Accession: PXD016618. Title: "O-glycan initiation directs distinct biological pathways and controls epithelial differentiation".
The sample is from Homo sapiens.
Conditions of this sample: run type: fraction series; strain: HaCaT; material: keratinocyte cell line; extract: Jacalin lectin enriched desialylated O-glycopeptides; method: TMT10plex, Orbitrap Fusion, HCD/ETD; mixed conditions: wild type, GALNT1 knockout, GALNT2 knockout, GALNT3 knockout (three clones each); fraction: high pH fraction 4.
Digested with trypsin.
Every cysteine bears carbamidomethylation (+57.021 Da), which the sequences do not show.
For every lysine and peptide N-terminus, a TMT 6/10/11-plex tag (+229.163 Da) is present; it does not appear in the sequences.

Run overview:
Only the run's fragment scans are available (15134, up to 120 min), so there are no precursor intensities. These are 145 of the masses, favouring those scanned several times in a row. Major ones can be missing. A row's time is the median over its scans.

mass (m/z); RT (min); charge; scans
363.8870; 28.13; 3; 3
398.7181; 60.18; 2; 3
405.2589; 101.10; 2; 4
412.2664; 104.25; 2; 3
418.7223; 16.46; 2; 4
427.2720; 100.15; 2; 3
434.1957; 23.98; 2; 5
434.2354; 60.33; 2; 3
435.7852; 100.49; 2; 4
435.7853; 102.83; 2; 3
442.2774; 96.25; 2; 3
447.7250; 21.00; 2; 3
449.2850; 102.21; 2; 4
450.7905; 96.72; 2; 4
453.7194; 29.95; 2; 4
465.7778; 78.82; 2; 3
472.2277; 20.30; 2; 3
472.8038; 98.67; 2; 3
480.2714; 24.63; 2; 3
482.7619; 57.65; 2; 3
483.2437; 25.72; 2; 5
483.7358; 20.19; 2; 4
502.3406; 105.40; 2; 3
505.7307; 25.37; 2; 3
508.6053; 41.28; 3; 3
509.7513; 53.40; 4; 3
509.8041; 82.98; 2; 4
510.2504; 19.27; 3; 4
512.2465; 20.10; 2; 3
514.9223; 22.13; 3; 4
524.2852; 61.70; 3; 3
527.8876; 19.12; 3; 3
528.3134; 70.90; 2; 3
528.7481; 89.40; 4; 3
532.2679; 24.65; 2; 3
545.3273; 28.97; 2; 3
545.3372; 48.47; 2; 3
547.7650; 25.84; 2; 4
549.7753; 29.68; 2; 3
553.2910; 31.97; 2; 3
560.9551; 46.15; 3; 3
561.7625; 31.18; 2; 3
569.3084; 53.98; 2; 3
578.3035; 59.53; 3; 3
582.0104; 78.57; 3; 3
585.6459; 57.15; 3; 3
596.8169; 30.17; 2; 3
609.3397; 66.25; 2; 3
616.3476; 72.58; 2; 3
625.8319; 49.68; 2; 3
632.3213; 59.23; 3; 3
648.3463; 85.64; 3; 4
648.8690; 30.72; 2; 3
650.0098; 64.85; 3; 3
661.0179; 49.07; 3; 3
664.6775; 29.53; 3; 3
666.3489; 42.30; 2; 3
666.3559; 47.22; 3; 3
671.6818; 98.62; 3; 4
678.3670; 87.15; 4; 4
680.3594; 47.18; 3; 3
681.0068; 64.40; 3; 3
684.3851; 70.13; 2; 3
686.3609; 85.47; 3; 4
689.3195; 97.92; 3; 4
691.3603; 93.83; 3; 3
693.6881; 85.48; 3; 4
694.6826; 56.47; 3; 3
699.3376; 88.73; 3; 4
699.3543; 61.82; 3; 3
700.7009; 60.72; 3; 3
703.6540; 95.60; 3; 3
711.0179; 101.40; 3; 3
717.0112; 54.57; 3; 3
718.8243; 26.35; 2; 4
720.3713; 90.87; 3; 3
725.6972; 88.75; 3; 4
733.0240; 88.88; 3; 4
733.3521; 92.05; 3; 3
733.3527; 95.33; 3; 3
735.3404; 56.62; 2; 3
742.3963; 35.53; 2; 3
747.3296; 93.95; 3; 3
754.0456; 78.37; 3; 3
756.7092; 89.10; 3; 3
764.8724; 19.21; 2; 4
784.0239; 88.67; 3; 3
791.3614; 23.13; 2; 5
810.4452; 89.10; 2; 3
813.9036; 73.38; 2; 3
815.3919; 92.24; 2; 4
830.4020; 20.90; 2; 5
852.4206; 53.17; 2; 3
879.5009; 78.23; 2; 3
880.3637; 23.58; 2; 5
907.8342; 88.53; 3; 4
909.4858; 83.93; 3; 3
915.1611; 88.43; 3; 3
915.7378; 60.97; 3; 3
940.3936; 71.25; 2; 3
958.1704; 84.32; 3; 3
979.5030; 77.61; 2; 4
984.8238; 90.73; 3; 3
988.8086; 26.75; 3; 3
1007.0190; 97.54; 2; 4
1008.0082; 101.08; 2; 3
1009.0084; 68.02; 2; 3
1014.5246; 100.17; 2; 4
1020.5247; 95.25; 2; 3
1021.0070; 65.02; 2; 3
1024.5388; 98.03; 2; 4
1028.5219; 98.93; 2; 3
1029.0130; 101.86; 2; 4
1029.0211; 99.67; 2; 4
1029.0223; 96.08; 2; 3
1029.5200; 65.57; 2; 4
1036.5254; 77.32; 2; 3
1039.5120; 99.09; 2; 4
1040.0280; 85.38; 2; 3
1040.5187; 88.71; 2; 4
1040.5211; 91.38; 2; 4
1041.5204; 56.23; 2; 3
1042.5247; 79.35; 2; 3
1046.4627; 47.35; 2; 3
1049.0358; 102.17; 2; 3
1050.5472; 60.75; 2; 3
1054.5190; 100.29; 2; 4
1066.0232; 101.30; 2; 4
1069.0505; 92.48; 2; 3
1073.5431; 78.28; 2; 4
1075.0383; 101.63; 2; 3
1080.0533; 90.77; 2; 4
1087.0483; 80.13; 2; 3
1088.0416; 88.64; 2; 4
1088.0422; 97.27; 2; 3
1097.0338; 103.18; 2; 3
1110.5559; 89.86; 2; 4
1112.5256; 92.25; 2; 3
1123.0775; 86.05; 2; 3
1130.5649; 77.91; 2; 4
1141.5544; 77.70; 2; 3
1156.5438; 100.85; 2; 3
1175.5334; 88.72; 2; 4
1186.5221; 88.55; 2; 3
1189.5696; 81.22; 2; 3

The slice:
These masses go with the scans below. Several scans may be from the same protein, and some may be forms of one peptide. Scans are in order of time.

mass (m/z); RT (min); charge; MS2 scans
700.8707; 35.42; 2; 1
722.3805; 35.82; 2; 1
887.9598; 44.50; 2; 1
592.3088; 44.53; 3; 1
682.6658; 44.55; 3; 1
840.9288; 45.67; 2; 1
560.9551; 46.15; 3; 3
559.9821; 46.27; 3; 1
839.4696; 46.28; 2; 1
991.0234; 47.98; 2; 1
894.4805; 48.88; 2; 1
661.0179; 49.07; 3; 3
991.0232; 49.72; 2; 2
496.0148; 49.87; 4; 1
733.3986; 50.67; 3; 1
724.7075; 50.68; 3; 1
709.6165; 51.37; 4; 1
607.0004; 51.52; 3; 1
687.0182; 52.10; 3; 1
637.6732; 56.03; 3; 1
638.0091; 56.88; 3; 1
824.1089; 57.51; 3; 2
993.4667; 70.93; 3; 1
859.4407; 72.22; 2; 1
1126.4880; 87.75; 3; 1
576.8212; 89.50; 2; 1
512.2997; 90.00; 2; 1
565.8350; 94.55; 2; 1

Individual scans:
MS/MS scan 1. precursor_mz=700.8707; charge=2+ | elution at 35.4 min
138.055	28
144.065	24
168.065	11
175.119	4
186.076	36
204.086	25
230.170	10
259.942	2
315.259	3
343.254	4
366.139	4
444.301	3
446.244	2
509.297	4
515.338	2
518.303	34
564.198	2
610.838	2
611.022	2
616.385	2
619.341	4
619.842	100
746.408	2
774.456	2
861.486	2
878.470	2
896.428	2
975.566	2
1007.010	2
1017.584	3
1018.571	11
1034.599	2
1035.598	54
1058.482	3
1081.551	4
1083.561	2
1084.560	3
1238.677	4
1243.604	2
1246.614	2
Putative peptide: LTATSASR with O-linked sugar of composition HexNAc1Hex1 (+365.132 Da) (unlocalised)
Probability: 90%
Other possibilities: none in contention
From: Ankyrin repeat and death domain-containing protein 1A (ANKDD1A, Q495B1) (or a close relative)
Fragment matches: 138.055 -> HexNAc fragment oxonium, 144.065 -> HexNAc fragment oxonium, 168.065 -> HexNAc-2H2O oxonium, 175.119 -> y1, 186.076 -> HexNAc-H2O oxonium, 204.086 -> HexNAc oxonium, 230.170 -> intact tag, 315.259 -> a1, 343.254 -> b1, 366.139 -> HexHexNAc oxonium, 444.301 -> b2, 515.338 -> b3, 518.303 -> Y0^2+, 616.385 -> b4, 619.842 -> Y1^2+, 774.456 -> b6, 861.486 -> b7, 1035.598 -> Y0, 1238.677 -> Y1

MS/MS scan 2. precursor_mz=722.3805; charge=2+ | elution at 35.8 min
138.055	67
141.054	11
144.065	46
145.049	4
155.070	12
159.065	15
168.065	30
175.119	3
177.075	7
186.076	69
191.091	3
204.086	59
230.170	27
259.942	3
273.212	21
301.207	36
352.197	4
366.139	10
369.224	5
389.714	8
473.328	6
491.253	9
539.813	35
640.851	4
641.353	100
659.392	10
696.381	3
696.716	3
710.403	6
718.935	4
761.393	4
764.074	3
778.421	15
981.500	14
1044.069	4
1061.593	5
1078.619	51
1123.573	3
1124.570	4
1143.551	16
Putative peptide: APPS[Glycan:O-HexNAc1Hex1]QPPR
Probability: 90%
Other possibilities: none in contention
From: Contactin-1 (CNTN1, Q12860)
Fragment matches: 138.055 -> HexNAc fragment oxonium, 144.065 -> HexNAc fragment oxonium, 168.065 -> HexNAc-2H2O oxonium, 175.119 -> y1, 186.076 -> HexNAc-H2O oxonium, 204.086 -> HexNAc oxonium, 230.170 -> intact tag, 273.212 -> a1, 301.207 -> b1, 352.197 -> y3-NH3, 366.139 -> HexHexNAc oxonium, 369.224 -> y3, 389.714 -> y7^2+, 539.813 -> Y0^2+, 641.353 -> Y1^2+, 710.403 -> b5, 761.393 -> y7-NH3, 778.421 -> y7, 1078.619 -> Y0

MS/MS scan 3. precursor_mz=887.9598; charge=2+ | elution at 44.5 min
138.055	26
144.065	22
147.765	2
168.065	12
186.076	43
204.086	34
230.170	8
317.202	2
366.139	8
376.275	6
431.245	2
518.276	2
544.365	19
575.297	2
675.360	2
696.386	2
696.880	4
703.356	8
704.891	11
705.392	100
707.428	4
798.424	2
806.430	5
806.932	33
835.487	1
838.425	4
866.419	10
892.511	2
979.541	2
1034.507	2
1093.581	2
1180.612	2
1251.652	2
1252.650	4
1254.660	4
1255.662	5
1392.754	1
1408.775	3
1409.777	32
Putative peptide: SNSGQYPAK, carrying O-linked sugar of composition HexNAc1Hex1 (+365.132 Da) at an undetermined site
Probability: 90%
Other possibilities: none in contention
From: Ly6/PLAUR domain-containing protein 3 (LYPD3, O95274)
Fragment matches: 138.055 -> HexNAc fragment oxonium, 144.065 -> HexNAc fragment oxonium, 168.065 -> HexNAc-2H2O oxonium, 186.076 -> HexNAc-H2O oxonium, 204.086 -> HexNAc oxonium, 230.170 -> intact tag, 317.202 -> b1, 366.139 -> HexHexNAc oxonium, 376.275 -> y1, 431.245 -> b2, 518.276 -> b3, 544.365 -> y3, 575.297 -> b4, 675.360 -> a5, 703.356 -> b5, 705.392 -> Y0^2+, 707.428 -> y4, 806.932 -> Y1^2+, 835.487 -> y5, 838.425 -> a6, 866.419 -> b6, 892.511 -> y6, 979.541 -> y7, 1034.507 -> b8, 1093.581 -> y8, 1409.777 -> Y0

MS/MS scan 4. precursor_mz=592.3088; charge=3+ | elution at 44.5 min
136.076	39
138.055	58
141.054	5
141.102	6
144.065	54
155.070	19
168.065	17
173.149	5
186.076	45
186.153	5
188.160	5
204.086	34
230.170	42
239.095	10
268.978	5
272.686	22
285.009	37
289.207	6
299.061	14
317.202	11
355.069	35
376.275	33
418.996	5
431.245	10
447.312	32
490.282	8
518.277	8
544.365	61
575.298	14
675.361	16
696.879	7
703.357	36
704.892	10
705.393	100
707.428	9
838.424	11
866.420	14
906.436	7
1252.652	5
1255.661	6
Putative peptide: SNSGQYPAK + O-linked sugar of composition HexNAc1Hex1 (+365.132 Da) (site open)
Probability: 90%
Other possibilities: none in contention
From: Ly6/PLAUR domain-containing protein 3 (LYPD3, O95274)
Fragment matches: 136.076 -> immonium Y, 138.055 -> HexNAc fragment oxonium, 144.065 -> HexNAc fragment oxonium, 168.065 -> HexNAc-2H2O oxonium, 186.076 -> HexNAc-H2O oxonium, 204.086 -> HexNAc oxonium, 230.170 -> intact tag, 272.686 -> y3^2+, 289.207 -> a1, 317.202 -> b1, 376.275 -> y1, 431.245 -> b2, 447.312 -> y2, 518.277 -> b3, 544.365 -> y3, 575.298 -> b4, 675.361 -> a5, 703.357 -> b5, 705.393 -> Y0^2+, 707.428 -> y4, 838.424 -> a6, 866.420 -> b6

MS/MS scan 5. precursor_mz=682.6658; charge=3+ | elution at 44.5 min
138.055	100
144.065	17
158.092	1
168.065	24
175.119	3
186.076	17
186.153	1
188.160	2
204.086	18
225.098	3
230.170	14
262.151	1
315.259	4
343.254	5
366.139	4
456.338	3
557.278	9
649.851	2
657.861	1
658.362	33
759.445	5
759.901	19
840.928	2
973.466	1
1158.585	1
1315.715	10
Putative peptide: LLSTDASHSR + O-linked sugar of composition HexNAc2Hex2 (+730.264 Da) (site open)
Probability: 90%
Other possibilities: none in contention
From: Collagen alpha-1(XVII) chain (COL17A1, Q9UMD9)
Fragment matches: 138.055 -> HexNAc fragment oxonium, 144.065 -> HexNAc fragment oxonium, 158.092 -> y1-NH3, 168.065 -> HexNAc-2H2O oxonium, 175.119 -> y1, 186.076 -> HexNAc-H2O oxonium, 204.086 -> HexNAc oxonium, 225.098 -> int(SH), 230.170 -> intact tag, 262.151 -> y2, 315.259 -> a1, 343.254 -> b1, 366.139 -> HexHexNAc oxonium, 456.338 -> b2, 557.278 -> y5, 658.362 -> Y0^2+, 759.445 -> b5, 759.901 -> Y1^2+, 973.466 -> y9, 1315.715 -> Y0

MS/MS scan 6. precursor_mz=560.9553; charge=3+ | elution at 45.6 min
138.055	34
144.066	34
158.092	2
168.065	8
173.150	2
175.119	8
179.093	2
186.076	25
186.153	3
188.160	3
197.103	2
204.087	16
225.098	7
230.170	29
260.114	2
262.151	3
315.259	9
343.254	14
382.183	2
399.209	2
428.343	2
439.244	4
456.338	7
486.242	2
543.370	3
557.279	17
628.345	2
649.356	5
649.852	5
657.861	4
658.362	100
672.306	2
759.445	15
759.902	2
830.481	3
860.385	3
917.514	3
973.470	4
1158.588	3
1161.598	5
Putative peptide: LLSTDASHSR and O-linked sugar of composition HexNAc1Hex1 (+365.132 Da), position not fixed by the fragments
Probability: 90%
Other possibilities: none in contention
From: Collagen alpha-1(XVII) chain (COL17A1, Q9UMD9)
Fragment matches: 138.055 -> HexNAc fragment oxonium, 144.066 -> HexNAc fragment oxonium, 158.092 -> y1-NH3, 168.065 -> HexNAc-2H2O oxonium, 175.119 -> y1, 186.076 -> HexNAc-H2O oxonium, 197.103 -> int(SH-CO), 204.087 -> HexNAc oxonium, 225.098 -> int(SH), 230.170 -> intact tag, 262.151 -> y2, 315.259 -> a1, 343.254 -> b1, 382.183 -> y3-NH3, 399.209 -> y3, 428.343 -> a2, 439.244 -> Y0^3+, 456.338 -> b2, 486.242 -> y4, 543.370 -> b3, 557.279 -> y5, 658.362 -> Y0^2+, 672.306 -> y6, 759.445 -> b5, 759.902 -> Y1^2+, 830.481 -> b6, 860.385 -> y8, 917.514 -> b7, 973.470 -> y9

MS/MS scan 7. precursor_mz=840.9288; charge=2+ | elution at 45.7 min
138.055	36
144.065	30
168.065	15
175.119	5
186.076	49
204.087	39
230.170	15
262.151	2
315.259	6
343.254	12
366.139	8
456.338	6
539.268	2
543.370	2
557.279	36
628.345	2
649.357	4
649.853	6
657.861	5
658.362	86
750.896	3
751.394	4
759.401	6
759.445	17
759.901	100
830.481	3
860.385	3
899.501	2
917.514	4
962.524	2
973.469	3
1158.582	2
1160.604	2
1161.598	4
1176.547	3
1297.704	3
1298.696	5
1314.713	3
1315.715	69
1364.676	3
Putative peptide: LLSTDASHSR plus O-linked sugar of composition HexNAc1Hex1 (+365.132 Da), site not determined
Probability: 90%
Other possibilities: none in contention
From: Collagen alpha-1(XVII) chain (COL17A1, Q9UMD9)
Fragment matches: 138.055 -> HexNAc fragment oxonium, 144.065 -> HexNAc fragment oxonium, 168.065 -> HexNAc-2H2O oxonium, 175.119 -> y1, 186.076 -> HexNAc-H2O oxonium, 204.087 -> HexNAc oxonium, 230.170 -> intact tag, 262.151 -> y2, 315.259 -> a1, 343.254 -> b1, 366.139 -> HexHexNAc oxonium, 456.338 -> b2, 539.268 -> y5-H2O, 543.370 -> b3, 557.279 -> y5, 658.362 -> Y0^2+, 759.445 -> b5, 759.901 -> Y1^2+, 830.481 -> b6, 860.385 -> y8, 899.501 -> b7-H2O, 917.514 -> b7, 973.469 -> y9, 1315.715 -> Y0

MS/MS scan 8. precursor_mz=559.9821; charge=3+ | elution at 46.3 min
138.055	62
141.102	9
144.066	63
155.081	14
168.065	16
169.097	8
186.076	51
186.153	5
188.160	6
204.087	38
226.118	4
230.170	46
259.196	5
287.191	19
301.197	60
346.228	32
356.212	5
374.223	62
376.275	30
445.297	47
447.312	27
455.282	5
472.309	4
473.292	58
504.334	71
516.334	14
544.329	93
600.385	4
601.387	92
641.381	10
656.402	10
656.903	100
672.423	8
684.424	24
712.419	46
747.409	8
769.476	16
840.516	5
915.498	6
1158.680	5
Putative peptide: GS[Glycan:O-HexNAc1Hex1]VAPAPGAK
Probability: 90%
Other possibilities: none in contention
From: Xyloside xylosyltransferase 1 (XXYLT1, Q8NBI6)
Fragment matches: 138.055 -> HexNAc fragment oxonium, 141.102 -> int(AP-CO), 144.066 -> HexNAc fragment oxonium, 155.081 -> int(PG), 168.065 -> HexNAc-2H2O oxonium, 169.097 -> int(AP), 186.076 -> HexNAc-H2O oxonium, 204.087 -> HexNAc oxonium, 226.118 -> int(APG), 230.170 -> intact tag, 259.196 -> a1, 287.191 -> b1, 301.197 -> y4^2+, 346.228 -> a2, 356.212 -> b2-H2O, 374.223 -> b2, 376.275 -> y1, 445.297 -> a3, 447.312 -> y2, 455.282 -> b3-H2O, 473.292 -> b3, 504.334 -> y3, 516.334 -> a4, 544.329 -> b4, 601.387 -> y4, 641.381 -> b5, 656.903 -> Y0^2+, 672.423 -> y5, 684.424 -> a6, 712.419 -> b6, 769.476 -> y6, 840.516 -> y7

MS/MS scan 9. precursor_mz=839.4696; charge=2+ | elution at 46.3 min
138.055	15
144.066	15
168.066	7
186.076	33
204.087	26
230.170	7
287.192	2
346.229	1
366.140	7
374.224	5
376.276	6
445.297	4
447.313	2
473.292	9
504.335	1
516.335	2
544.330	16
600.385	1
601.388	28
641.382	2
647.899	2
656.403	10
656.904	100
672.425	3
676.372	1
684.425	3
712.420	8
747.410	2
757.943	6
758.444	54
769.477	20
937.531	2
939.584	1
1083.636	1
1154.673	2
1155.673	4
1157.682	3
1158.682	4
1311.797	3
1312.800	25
Putative peptide: GS[Glycan:O-HexNAc1Hex1]VAPAPGAK
Probability: 90%
Other possibilities: none in contention
From: Xyloside xylosyltransferase 1 (XXYLT1, Q8NBI6)
Fragment matches: 138.055 -> HexNAc fragment oxonium, 144.066 -> HexNAc fragment oxonium, 168.066 -> HexNAc-2H2O oxonium, 186.076 -> HexNAc-H2O oxonium, 204.087 -> HexNAc oxonium, 230.170 -> intact tag, 287.192 -> b1, 346.229 -> a2, 366.140 -> HexHexNAc oxonium, 374.224 -> b2, 376.276 -> y1, 445.297 -> a3, 447.313 -> y2, 473.292 -> b3, 504.335 -> y3, 516.335 -> a4, 544.330 -> b4, 601.388 -> y4, 641.382 -> b5, 656.904 -> Y0^2+, 672.425 -> y5, 684.425 -> a6, 712.420 -> b6, 758.444 -> Y1^2+, 769.477 -> y6, 937.531 -> b9, 939.584 -> y8, 1312.800 -> Y0

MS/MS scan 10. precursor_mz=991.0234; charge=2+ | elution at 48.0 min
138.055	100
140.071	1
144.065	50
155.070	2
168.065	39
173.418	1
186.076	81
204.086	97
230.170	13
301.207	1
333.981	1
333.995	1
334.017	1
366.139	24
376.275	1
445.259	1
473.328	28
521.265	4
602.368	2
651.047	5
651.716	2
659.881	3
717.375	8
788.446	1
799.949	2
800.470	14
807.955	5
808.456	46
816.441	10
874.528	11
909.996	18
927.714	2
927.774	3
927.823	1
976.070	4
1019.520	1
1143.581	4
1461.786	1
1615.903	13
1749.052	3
Putative peptide: AGSGSQVPTEPK plus O-linked sugar of composition HexNAc1Hex1 (+365.132 Da), site not determined
Probability: 90%
Other possibilities: none in contention
From: Syndecan-4 (SDC4, P31431)
Fragment matches: 138.055 -> HexNAc fragment oxonium, 144.065 -> HexNAc fragment oxonium, 168.065 -> HexNAc-2H2O oxonium, 186.076 -> HexNAc-H2O oxonium, 204.086 -> HexNAc oxonium, 230.170 -> intact tag, 301.207 -> b1, 366.139 -> HexHexNAc oxonium, 376.275 -> y1, 445.259 -> b3, 473.328 -> y2, 602.368 -> y3, 717.375 -> b6, 788.446 -> a7, 800.470 -> y5, 808.456 -> Y0^2+, 816.441 -> b7, 909.996 -> Y1^2+, 1143.581 -> b10, 1615.903 -> Y0

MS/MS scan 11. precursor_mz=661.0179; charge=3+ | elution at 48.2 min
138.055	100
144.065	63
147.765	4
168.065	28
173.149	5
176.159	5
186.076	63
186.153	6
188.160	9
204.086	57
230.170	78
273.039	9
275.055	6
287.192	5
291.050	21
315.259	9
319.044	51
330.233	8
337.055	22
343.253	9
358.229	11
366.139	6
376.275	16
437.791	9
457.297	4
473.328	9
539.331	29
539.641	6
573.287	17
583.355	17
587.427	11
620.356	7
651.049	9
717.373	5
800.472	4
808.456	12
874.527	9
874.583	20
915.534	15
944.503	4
Putative peptide: AGSGSQVPTEPK plus O-linked sugar of composition HexNAc1Hex1 (+365.132 Da), site not determined
Probability: 90%
Other possibilities: none in contention
From: Syndecan-4 (SDC4, P31431)
Fragment matches: 138.055 -> HexNAc fragment oxonium, 144.065 -> HexNAc fragment oxonium, 168.065 -> HexNAc-2H2O oxonium, 186.076 -> HexNAc-H2O oxonium, 204.086 -> HexNAc oxonium, 230.170 -> intact tag, 330.233 -> a2, 358.229 -> b2, 366.139 -> HexHexNAc oxonium, 376.275 -> y1, 473.328 -> y2, 717.373 -> b6, 800.472 -> y5, 808.456 -> Y0^2+

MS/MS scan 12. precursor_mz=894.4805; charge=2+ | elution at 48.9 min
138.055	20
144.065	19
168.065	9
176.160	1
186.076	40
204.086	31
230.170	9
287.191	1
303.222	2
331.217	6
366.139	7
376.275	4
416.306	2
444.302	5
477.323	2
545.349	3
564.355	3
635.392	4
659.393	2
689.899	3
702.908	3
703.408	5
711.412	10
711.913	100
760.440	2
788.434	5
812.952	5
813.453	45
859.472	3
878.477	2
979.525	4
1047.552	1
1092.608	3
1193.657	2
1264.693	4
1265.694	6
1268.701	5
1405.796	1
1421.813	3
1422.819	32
Putative peptide: TLTNEASTK with O-linked sugar of composition HexNAc1Hex1 (+365.132 Da); the site is not settled
Probability: 90%
Other possibilities: none in contention
From: Beta-1,4-galactosyltransferase 4 (B4GALT4, O60513)
Fragment matches: 138.055 -> HexNAc fragment oxonium, 144.065 -> HexNAc fragment oxonium, 168.065 -> HexNAc-2H2O oxonium, 186.076 -> HexNAc-H2O oxonium, 204.086 -> HexNAc oxonium, 230.170 -> intact tag, 303.222 -> a1, 331.217 -> b1, 366.139 -> HexHexNAc oxonium, 376.275 -> y1, 416.306 -> a2, 444.302 -> b2, 477.323 -> y2, 545.349 -> b3, 564.355 -> y3, 635.392 -> y4, 659.393 -> b4, 711.913 -> Y0^2+, 760.440 -> a5, 788.434 -> b5, 813.453 -> Y1^2+, 859.472 -> b6, 878.477 -> y6, 979.525 -> y7, 1047.552 -> b8, 1092.608 -> y8, 1422.819 -> Y0

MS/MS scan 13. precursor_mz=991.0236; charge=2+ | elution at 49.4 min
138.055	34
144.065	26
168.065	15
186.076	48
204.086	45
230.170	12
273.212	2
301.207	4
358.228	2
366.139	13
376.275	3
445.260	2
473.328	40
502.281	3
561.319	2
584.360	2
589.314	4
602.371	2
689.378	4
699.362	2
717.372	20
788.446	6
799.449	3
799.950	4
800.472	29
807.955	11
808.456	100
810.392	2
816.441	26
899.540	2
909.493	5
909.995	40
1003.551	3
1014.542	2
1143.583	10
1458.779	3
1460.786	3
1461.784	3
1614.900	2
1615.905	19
Putative peptide: AGSGSQVPTEPK and O-linked sugar of composition HexNAc1Hex1 (+365.132 Da), position not fixed by the fragments
Probability: 90%
Other possibilities: none in contention
From: Syndecan-4 (SDC4, P31431)
Fragment matches: 138.055 -> HexNAc fragment oxonium, 144.065 -> HexNAc fragment oxonium, 168.065 -> HexNAc-2H2O oxonium, 186.076 -> HexNAc-H2O oxonium, 204.086 -> HexNAc oxonium, 230.170 -> intact tag, 273.212 -> a1, 301.207 -> b1, 358.228 -> b2, 366.139 -> HexHexNAc oxonium, 376.275 -> y1, 445.260 -> b3, 473.328 -> y2, 502.281 -> b4, 561.319 -> a5, 584.360 -> y3-H2O, 589.314 -> b5, 602.371 -> y3, 689.378 -> a6, 699.362 -> b6-H2O, 717.372 -> b6, 788.446 -> a7, 800.472 -> y5, 808.456 -> Y0^2+, 816.441 -> b7, 899.540 -> y6, 909.995 -> Y1^2+, 1014.542 -> b9, 1143.583 -> b10, 1615.905 -> Y0

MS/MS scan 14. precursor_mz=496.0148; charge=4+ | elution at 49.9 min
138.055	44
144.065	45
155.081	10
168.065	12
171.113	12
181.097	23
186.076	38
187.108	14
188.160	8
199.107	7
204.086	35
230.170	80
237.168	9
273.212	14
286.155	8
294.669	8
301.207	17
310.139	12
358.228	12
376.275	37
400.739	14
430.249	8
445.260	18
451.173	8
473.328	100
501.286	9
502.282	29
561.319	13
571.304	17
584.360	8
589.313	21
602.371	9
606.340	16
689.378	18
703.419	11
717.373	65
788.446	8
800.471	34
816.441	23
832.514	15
Putative peptide: no confident match

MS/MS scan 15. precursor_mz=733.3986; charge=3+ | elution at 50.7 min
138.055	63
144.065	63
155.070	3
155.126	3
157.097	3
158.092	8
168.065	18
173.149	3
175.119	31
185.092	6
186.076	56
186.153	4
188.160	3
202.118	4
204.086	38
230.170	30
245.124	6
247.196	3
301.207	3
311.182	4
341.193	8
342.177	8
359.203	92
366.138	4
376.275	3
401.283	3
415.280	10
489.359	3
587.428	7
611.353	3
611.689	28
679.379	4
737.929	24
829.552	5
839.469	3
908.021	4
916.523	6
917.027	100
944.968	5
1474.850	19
Putative peptide: no confident match

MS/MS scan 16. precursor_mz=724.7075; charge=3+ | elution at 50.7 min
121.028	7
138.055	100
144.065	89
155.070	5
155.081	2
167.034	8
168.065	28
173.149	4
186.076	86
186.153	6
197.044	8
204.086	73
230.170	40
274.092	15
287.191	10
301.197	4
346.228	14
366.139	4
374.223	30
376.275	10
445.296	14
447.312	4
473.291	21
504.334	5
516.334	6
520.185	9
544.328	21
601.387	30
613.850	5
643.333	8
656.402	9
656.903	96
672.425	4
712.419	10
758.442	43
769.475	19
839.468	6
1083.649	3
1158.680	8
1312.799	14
Putative peptide: GS[Glycan:O-HexNAc2Hex1NeuAc1]VAPAPGAK
Probability: 90%
Other possibilities: none in contention
From: Xyloside xylosyltransferase 1 (XXYLT1, Q8NBI6)
Fragment matches: 138.055 -> HexNAc fragment oxonium, 144.065 -> HexNAc fragment oxonium, 155.081 -> int(PG), 168.065 -> HexNAc-2H2O oxonium, 186.076 -> HexNAc-H2O oxonium, 204.086 -> HexNAc oxonium, 230.170 -> intact tag, 274.092 -> NeuAc-H2O oxonium, 287.191 -> b1, 301.197 -> y4^2+, 346.228 -> a2, 366.139 -> HexHexNAc oxonium, 374.223 -> b2, 376.275 -> y1, 445.296 -> a3, 447.312 -> y2, 473.291 -> b3, 504.334 -> y3, 516.334 -> a4, 544.328 -> b4, 601.387 -> y4, 656.903 -> Y0^2+, 672.425 -> y5, 712.419 -> b6, 758.442 -> Y1^2+, 769.475 -> y6, 1312.799 -> Y0

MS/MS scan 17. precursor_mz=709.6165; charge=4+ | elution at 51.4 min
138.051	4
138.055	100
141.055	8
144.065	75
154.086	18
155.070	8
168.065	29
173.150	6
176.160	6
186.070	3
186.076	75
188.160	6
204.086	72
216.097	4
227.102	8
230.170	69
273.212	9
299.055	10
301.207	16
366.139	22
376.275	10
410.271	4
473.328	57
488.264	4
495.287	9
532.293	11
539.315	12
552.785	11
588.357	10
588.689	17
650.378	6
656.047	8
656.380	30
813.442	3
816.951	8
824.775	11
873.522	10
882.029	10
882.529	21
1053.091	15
Putative peptide: AHTPPGNAEVTTNIPK and O-linked sugar of composition HexNAc2Hex2 (+730.264 Da), position not fixed by the fragments
Probability: 90%
Other possibilities: none in contention
From: Volume-regulated anion channel subunit LRRC8D (LRRC8D, Q7L1W4)
Fragment matches: 138.055 -> HexNAc fragment oxonium, 144.065 -> HexNAc fragment oxonium, 168.065 -> HexNAc-2H2O oxonium, 186.076 -> HexNAc-H2O oxonium, 204.086 -> HexNAc oxonium, 216.097 -> int(TN), 230.170 -> intact tag, 273.212 -> a1, 301.207 -> b1, 366.139 -> HexHexNAc oxonium, 376.275 -> y1, 410.271 -> a2, 473.328 -> y2, 488.264 -> b8^2+, 539.315 -> b3, 552.785 -> b9^2+, 1053.091 -> Y0^2+

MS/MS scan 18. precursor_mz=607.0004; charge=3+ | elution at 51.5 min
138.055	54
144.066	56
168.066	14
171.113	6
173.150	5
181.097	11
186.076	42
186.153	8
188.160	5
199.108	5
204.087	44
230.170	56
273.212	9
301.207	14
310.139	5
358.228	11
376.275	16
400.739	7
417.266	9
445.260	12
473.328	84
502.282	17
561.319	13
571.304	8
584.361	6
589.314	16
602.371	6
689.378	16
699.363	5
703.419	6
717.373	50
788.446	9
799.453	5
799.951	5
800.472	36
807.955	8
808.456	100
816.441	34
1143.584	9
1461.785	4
Putative peptide: AGSGSQVPTEPK and O-linked sugar of composition HexNAc1 (+203.079 Da), position not fixed by the fragments
Probability: 90%
Other possibilities: none in contention
From: Syndecan-4 (SDC4, P31431)
Fragment matches: 138.055 -> HexNAc fragment oxonium, 144.066 -> HexNAc fragment oxonium, 168.066 -> HexNAc-2H2O oxonium, 171.113 -> int(PT-CO), 181.097 -> int(PT-H2O), 186.076 -> HexNAc-H2O oxonium, 199.108 -> int(PT), 204.087 -> HexNAc oxonium, 230.170 -> intact tag, 273.212 -> a1, 301.207 -> b1, 358.228 -> b2, 376.275 -> y1, 400.739 -> y5^2+, 417.266 -> a3, 445.260 -> b3, 473.328 -> y2, 502.282 -> b4, 561.319 -> a5, 571.304 -> b5-H2O, 584.361 -> y3-H2O, 589.314 -> b5, 602.371 -> y3, 689.378 -> a6, 699.363 -> b6-H2O, 703.419 -> y4, 717.373 -> b6, 788.446 -> a7, 800.472 -> y5, 808.456 -> Y0^2+, 816.441 -> b7, 1143.584 -> b10

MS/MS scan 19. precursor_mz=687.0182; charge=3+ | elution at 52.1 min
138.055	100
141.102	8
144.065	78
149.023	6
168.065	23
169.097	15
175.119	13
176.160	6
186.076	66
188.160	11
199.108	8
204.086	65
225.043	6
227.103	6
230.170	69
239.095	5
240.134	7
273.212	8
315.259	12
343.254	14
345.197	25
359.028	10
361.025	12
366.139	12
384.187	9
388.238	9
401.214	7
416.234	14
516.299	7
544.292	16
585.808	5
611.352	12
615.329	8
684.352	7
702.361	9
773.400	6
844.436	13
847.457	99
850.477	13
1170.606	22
Putative peptide: DAQAS[Glycan:O-HexNAc1Hex1]AAPAAPLPER
Probability: 90%
Other possibilities: none in contention
From: Equilibrative nucleoside transporter 1 (SLC29A1, Q99808)
Fragment matches: 138.055 -> HexNAc fragment oxonium, 141.102 -> int(AP-CO), 144.065 -> HexNAc fragment oxonium, 168.065 -> HexNAc-2H2O oxonium, 169.097 -> int(AP), 175.119 -> y1, 186.076 -> HexNAc-H2O oxonium, 199.108 -> int(PE-CO), 204.086 -> HexNAc oxonium, 227.103 -> int(PE), 230.170 -> intact tag, 240.134 -> int(AAP), 345.197 -> b1, 366.139 -> HexHexNAc oxonium, 384.187 -> y3-NH3, 388.238 -> a2, 401.214 -> y3, 416.234 -> b2, 516.299 -> a3, 544.292 -> b3, 611.352 -> y5, 615.329 -> b4, 684.352 -> b5-H2O, 702.361 -> b5, 773.400 -> b6, 844.436 -> b7, 847.457 -> Y0^2+, 850.477 -> y8

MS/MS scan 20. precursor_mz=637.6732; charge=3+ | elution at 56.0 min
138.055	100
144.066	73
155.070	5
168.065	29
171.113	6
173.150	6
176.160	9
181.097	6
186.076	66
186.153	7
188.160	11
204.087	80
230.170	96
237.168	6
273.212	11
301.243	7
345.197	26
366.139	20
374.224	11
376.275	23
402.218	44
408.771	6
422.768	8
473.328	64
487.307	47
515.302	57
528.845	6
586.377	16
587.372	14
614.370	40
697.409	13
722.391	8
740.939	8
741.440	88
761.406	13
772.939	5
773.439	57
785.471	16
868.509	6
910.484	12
Putative peptide: DGIVM[Oxidation]PT[Glycan:O-HexNAc1Hex1]NPK
Probability: 90%
Other possibilities: none in contention
From: Junctional adhesion molecule A (F11R, Q9Y624)
Fragment matches: 138.055 -> HexNAc fragment oxonium, 144.066 -> HexNAc fragment oxonium, 168.065 -> HexNAc-2H2O oxonium, 171.113 -> int(GI), 186.076 -> HexNAc-H2O oxonium, 204.087 -> HexNAc oxonium, 230.170 -> intact tag, 237.168 -> y2^2+, 345.197 -> b1, 366.139 -> HexHexNAc oxonium, 374.224 -> a2, 376.275 -> y1, 402.218 -> b2, 473.328 -> y2, 487.307 -> a3, 515.302 -> b3, 586.377 -> a4, 587.372 -> y3, 614.370 -> b4, 697.409 -> b5-CH4SO, 761.406 -> b5, 773.439 -> Y0^2+, 785.471 -> y5, 868.509 -> y6-CH4SO

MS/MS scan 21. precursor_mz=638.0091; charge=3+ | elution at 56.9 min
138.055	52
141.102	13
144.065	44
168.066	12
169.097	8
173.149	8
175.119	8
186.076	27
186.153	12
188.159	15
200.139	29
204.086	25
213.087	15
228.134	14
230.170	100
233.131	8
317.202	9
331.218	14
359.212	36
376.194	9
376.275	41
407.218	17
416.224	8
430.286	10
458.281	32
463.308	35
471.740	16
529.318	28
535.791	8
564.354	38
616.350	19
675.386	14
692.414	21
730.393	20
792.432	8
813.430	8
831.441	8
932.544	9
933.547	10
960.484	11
Putative peptide: EVASNTEM[Oxidation]IQTSK
Probability: 99%
Other possibilities: none in contention
From: Keratin, type I cytoskeletal 15 (KRT15, P19012) (or a close relative)
Fragment matches: 230.170 -> intact tag, 331.218 -> a1, 359.212 -> b1, 376.275 -> y1, 430.286 -> a2, 458.281 -> b2, 463.308 -> y2, 529.318 -> b3, 564.354 -> y3, 616.350 -> b4, 675.386 -> y4-NH3, 692.414 -> y4, 730.393 -> b5, 813.430 -> b6-H2O, 831.441 -> b6, 960.484 -> b7

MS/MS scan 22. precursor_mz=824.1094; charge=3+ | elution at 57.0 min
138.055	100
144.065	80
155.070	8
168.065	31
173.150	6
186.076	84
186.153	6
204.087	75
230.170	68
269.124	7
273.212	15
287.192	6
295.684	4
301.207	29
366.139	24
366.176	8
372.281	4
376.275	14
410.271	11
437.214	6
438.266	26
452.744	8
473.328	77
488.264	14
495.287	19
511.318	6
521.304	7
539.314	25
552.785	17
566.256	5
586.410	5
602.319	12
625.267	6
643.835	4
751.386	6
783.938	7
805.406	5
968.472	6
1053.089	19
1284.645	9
Putative peptide: AHTPPGNAEVTTNIPK with O-linked sugar of composition HexNAc1Hex1 (+365.132 Da) (unlocalised)
Probability: 90%
Other possibilities: none in contention
From: Volume-regulated anion channel subunit LRRC8D (LRRC8D, Q7L1W4)
Fragment matches: 138.055 -> HexNAc fragment oxonium, 144.065 -> HexNAc fragment oxonium, 168.065 -> HexNAc-2H2O oxonium, 186.076 -> HexNAc-H2O oxonium, 204.087 -> HexNAc oxonium, 230.170 -> intact tag, 269.124 -> int(PGN), 273.212 -> a1, 301.207 -> b1, 366.139 -> HexHexNAc oxonium, 366.176 -> int(PPGN), 376.275 -> y1, 410.271 -> a2, 437.214 -> int(PPGNA), 438.266 -> b2, 452.744 -> b7^2+, 473.328 -> y2, 488.264 -> b8^2+, 511.318 -> a3, 521.304 -> b3-H2O, 539.314 -> b3, 552.785 -> b9^2+, 566.256 -> int(PPGNAE), 586.410 -> y3, 602.319 -> b10^2+, 643.835 -> b11-H2O^2+, 751.386 -> b13-H2O^2+, 783.938 -> y13^2+, 1053.089 -> Y0^2+

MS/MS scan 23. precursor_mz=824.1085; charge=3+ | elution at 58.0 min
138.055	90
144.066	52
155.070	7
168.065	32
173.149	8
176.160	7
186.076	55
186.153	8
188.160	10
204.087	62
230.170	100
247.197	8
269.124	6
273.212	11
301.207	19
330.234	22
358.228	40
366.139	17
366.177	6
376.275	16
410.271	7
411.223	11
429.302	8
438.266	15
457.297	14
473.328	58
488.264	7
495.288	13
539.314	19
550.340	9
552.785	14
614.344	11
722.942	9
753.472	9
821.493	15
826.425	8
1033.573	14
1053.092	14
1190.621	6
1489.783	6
Putative peptide: AHTPPGNAEVTTNIPK + O-linked sugar of composition HexNAc1Hex1 (+365.132 Da) (site open)
Probability: 90%
Other possibilities: none in contention
From: Volume-regulated anion channel subunit LRRC8D (LRRC8D, Q7L1W4)
Fragment matches: 138.055 -> HexNAc fragment oxonium, 144.066 -> HexNAc fragment oxonium, 168.065 -> HexNAc-2H2O oxonium, 186.076 -> HexNAc-H2O oxonium, 204.087 -> HexNAc oxonium, 230.170 -> intact tag, 269.124 -> int(PGN), 273.212 -> a1, 301.207 -> b1, 366.139 -> HexHexNAc oxonium, 366.177 -> int(PPGN), 376.275 -> y1, 410.271 -> a2, 438.266 -> b2, 473.328 -> y2, 488.264 -> b8^2+, 539.314 -> b3, 552.785 -> b9^2+, 1053.092 -> Y0^2+

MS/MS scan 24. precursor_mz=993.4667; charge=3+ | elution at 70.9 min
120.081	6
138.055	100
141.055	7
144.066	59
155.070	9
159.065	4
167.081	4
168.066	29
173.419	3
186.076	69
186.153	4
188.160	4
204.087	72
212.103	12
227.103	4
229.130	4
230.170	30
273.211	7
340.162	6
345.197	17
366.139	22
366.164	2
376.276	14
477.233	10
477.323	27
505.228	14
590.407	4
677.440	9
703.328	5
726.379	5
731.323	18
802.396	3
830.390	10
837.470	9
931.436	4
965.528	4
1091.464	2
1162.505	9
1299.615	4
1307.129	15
Putative peptide: DCPEVTCAPNQFQCSITK + O-linked sugar of composition HexNAc1Hex1 (+365.132 Da) (site open)
Probability: 90%
Other possibilities: none in contention
From: Prolow-density lipoprotein receptor-related protein 1 (LRP1, Q07954)
Fragment matches: 120.081 -> immonium F, 138.055 -> HexNAc fragment oxonium, 144.066 -> HexNAc fragment oxonium, 168.066 -> HexNAc-2H2O oxonium, 186.076 -> HexNAc-H2O oxonium, 204.087 -> HexNAc oxonium, 212.103 -> int(PN), 227.103 -> int(PE), 230.170 -> intact tag, 340.162 -> int(PNQ), 345.197 -> b1, 366.139 -> HexHexNAc oxonium, 376.276 -> y1, 477.233 -> a2, 477.323 -> y2, 505.228 -> b2, 590.407 -> y3, 677.440 -> y4, 703.328 -> a4, 726.379 -> y10^2+, 731.323 -> b4, 802.396 -> a5, 830.390 -> b5, 837.470 -> y5, 931.436 -> b6, 965.528 -> y6, 1091.464 -> b7, 1162.505 -> b8, 1307.129 -> Y0^2+

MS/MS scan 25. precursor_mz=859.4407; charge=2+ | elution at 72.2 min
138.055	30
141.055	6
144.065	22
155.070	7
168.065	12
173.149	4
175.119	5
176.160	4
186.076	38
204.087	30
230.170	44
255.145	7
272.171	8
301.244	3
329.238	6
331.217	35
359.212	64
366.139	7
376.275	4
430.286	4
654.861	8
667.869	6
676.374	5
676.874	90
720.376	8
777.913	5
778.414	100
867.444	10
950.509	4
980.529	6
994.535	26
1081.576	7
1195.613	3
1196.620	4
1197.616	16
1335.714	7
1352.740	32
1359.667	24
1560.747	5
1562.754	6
Putative peptide: EPTYFLTPR with O-linked sugar of composition HexNAc1Hex1 (+365.132 Da); the site is not settled
Probability: 90%
Other possibilities: none in contention
From: Mucin-16 (MUC16, Q8WXI7)
Fragment matches: 138.055 -> HexNAc fragment oxonium, 144.065 -> HexNAc fragment oxonium, 168.065 -> HexNAc-2H2O oxonium, 175.119 -> y1, 186.076 -> HexNAc-H2O oxonium, 204.087 -> HexNAc oxonium, 230.170 -> intact tag, 255.145 -> y2-NH3, 272.171 -> y2, 331.217 -> a1, 359.212 -> b1, 366.139 -> HexHexNAc oxonium, 676.874 -> Y0^2+, 720.376 -> b4, 867.444 -> b5, 980.529 -> b6, 994.535 -> y8, 1081.576 -> b7, 1352.740 -> Y0

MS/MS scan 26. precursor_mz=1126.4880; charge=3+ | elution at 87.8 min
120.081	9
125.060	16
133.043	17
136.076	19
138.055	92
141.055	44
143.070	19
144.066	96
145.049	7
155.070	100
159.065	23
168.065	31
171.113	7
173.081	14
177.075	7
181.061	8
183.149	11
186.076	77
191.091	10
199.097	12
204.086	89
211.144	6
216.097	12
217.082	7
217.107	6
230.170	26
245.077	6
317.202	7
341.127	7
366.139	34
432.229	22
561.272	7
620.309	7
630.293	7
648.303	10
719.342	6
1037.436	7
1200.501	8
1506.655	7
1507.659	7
Putative peptide: no reliable match

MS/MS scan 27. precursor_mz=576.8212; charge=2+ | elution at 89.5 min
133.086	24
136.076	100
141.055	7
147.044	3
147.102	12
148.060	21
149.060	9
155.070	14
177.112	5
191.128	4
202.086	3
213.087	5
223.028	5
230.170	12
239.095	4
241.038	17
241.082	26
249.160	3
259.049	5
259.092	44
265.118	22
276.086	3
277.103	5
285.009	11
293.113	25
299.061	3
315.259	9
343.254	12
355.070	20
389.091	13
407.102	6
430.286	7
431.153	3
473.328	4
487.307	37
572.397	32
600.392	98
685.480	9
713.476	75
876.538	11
Putative peptide: ISGLIYEE
Probability: 99%
Other possibilities: none in contention
From: Histone H4 (H4C1, P62805)
Fragment matches: 136.076 -> immonium Y, 148.060 -> y1, 230.170 -> intact tag, 259.092 -> y2-H2O, 265.118 -> int(YE-CO), 277.103 -> y2, 293.113 -> int(YE), 315.259 -> a1, 343.254 -> b1, 430.286 -> b2, 487.307 -> b3, 572.397 -> a4, 600.392 -> b4, 685.480 -> a5, 713.476 -> b5, 876.538 -> b6

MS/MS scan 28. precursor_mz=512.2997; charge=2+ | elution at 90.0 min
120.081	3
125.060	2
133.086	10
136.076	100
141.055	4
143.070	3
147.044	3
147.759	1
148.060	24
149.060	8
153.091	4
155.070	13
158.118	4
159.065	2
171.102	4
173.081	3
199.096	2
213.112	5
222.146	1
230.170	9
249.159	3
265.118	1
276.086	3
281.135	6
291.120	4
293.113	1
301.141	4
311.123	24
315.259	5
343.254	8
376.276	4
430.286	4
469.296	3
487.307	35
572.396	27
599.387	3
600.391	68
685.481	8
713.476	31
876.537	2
Compared with scan 27, the neutral mass is about 129.04 Da lighter. The peaks in common include that scan's b1, b2, b3, b4, b5, b6 and y1.
Putative peptide: ISGLIYE
Probability: 99%
Other possibilities: none in contention
From: Histone H4 (H4C1, P62805)
Fragment matches: 136.076 -> immonium Y, 148.060 -> y1, 230.170 -> intact tag, 293.113 -> y2-H2O, 311.123 -> y2, 315.259 -> a1, 343.254 -> b1, 430.286 -> b2, 469.296 -> b3-H2O, 487.307 -> b3, 572.396 -> a4, 600.391 -> b4, 685.481 -> a5, 713.476 -> b5, 876.537 -> b6

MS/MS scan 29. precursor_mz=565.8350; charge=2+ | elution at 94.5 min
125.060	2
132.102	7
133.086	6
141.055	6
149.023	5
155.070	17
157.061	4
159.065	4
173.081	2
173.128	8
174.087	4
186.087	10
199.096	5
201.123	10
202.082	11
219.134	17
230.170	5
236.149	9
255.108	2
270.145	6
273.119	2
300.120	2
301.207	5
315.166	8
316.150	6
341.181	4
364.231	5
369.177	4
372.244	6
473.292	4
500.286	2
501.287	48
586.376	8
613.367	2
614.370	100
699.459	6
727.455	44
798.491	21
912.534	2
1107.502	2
Putative peptide: AAELIANSL
Probability: 99%
Other possibilities: none in contention
From: Prohibitin 1 (PHB1, P35232)
Fragment matches: 132.102 -> y1, 174.087 -> int(NS-CO), 186.087 -> int(AN), 201.123 -> y2-H2O, 202.082 -> int(NS), 219.134 -> y2, 230.170 -> intact tag, 255.108 -> int(ANS-H2O), 273.119 -> int(ANS), 301.207 -> b1, 315.166 -> y3-H2O, 316.150 -> y3-NH3, 372.244 -> b2, 473.292 -> a3, 501.287 -> b3, 586.376 -> a4, 614.370 -> b4, 699.459 -> a5, 727.455 -> b5, 798.491 -> b6, 912.534 -> b7

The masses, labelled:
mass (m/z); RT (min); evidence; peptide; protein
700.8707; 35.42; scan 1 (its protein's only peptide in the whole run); LTATSASR plus O-linked sugar of composition HexNAc1Hex1 (+365.132 Da), site not determined; ANKDD1A (or a close relative) (rests on one peptide)
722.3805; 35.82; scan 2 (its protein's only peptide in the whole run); APPS[Glycan:O-HexNAc1Hex1]QPPR; CNTN1 (rests on one peptide)
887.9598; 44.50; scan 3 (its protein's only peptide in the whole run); SNSGQYPAK and O-linked sugar of composition HexNAc1Hex1 (+365.132 Da), position not fixed by the fragments; LYPD3 (rests on one peptide)
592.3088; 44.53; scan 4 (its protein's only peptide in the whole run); SNSGQYPAK plus O-linked sugar of composition HexNAc1Hex1 (+365.132 Da), site not determined; LYPD3 (rests on one peptide)
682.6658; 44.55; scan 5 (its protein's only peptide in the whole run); LLSTDASHSR plus O-linked sugar of composition HexNAc2Hex2 (+730.264 Da), site not determined; COL17A1 (rests on one peptide)
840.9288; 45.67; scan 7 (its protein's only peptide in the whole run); LLSTDASHSR + O-linked sugar of composition HexNAc1Hex1 (+365.132 Da) (site open); COL17A1 (rests on one peptide)
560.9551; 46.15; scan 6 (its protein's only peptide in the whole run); LLSTDASHSR and O-linked sugar of composition HexNAc1Hex1 (+365.132 Da), position not fixed by the fragments; COL17A1 (rests on one peptide)
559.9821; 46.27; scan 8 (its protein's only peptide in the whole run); GS[Glycan:O-HexNAc1Hex1]VAPAPGAK; XXYLT1 (rests on one peptide)
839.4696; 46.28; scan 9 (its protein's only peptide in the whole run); GS[Glycan:O-HexNAc1Hex1]VAPAPGAK; XXYLT1 (rests on one peptide)
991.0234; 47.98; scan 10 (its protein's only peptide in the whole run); AGSGSQVPTEPK + O-linked sugar of composition HexNAc1Hex1 (+365.132 Da) (site open); SDC4 (rests on one peptide)
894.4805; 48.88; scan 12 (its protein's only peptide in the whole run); TLTNEASTK with O-linked sugar of composition HexNAc1Hex1 (+365.132 Da) (unlocalised); B4GALT4 (rests on one peptide)
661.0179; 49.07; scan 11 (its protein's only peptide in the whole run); AGSGSQVPTEPK and O-linked sugar of composition HexNAc1Hex1 (+365.132 Da), position not fixed by the fragments; SDC4 (rests on one peptide)
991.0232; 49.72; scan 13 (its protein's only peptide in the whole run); AGSGSQVPTEPK with O-linked sugar of composition HexNAc1Hex1 (+365.132 Da); the site is not settled; SDC4 (rests on one peptide)
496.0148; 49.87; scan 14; no label; -
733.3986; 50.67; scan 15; no label; -
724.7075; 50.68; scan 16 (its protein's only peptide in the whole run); GS[Glycan:O-HexNAc2Hex1NeuAc1]VAPAPGAK; XXYLT1 (rests on one peptide)
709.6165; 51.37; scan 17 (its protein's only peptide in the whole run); AHTPPGNAEVTTNIPK with O-linked sugar of composition HexNAc2Hex2 (+730.264 Da); the site is not settled; LRRC8D (rests on one peptide)
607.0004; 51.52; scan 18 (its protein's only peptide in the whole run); AGSGSQVPTEPK with O-linked sugar of composition HexNAc1 (+203.079 Da) (unlocalised); SDC4 (rests on one peptide)
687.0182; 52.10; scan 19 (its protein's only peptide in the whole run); DAQAS[Glycan:O-HexNAc1Hex1]AAPAAPLPER; SLC29A1 (rests on one peptide)
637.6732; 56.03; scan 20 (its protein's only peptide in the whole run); DGIVM[Oxidation]PT[Glycan:O-HexNAc1Hex1]NPK; F11R (rests on one peptide)
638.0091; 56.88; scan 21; EVASNTEM[Oxidation]IQTSK; KRT15 (or a close relative)
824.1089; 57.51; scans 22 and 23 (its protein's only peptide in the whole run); AHTPPGNAEVTTNIPK and O-linked sugar of composition HexNAc1Hex1 (+365.132 Da), position not fixed by the fragments; LRRC8D (rests on one peptide)
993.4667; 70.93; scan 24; DCPEVTCAPNQFQCSITK with O-linked sugar of composition HexNAc1Hex1 (+365.132 Da) (unlocalised); LRP1
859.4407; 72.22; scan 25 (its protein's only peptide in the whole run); EPTYFLTPR, carrying O-linked sugar of composition HexNAc1Hex1 (+365.132 Da) at an undetermined site; MUC16 (rests on one peptide)
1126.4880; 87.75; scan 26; no label; -
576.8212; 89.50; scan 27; ISGLIYEE; H4C1
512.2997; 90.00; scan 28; ISGLIYE; H4C1
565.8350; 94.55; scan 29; AAELIANSL; PHB1

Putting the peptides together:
- Scans 27 and 28: 2 peptides of Histone H4 (H4C1, P62805). These scans cover residues 47-54 of its 103 residues.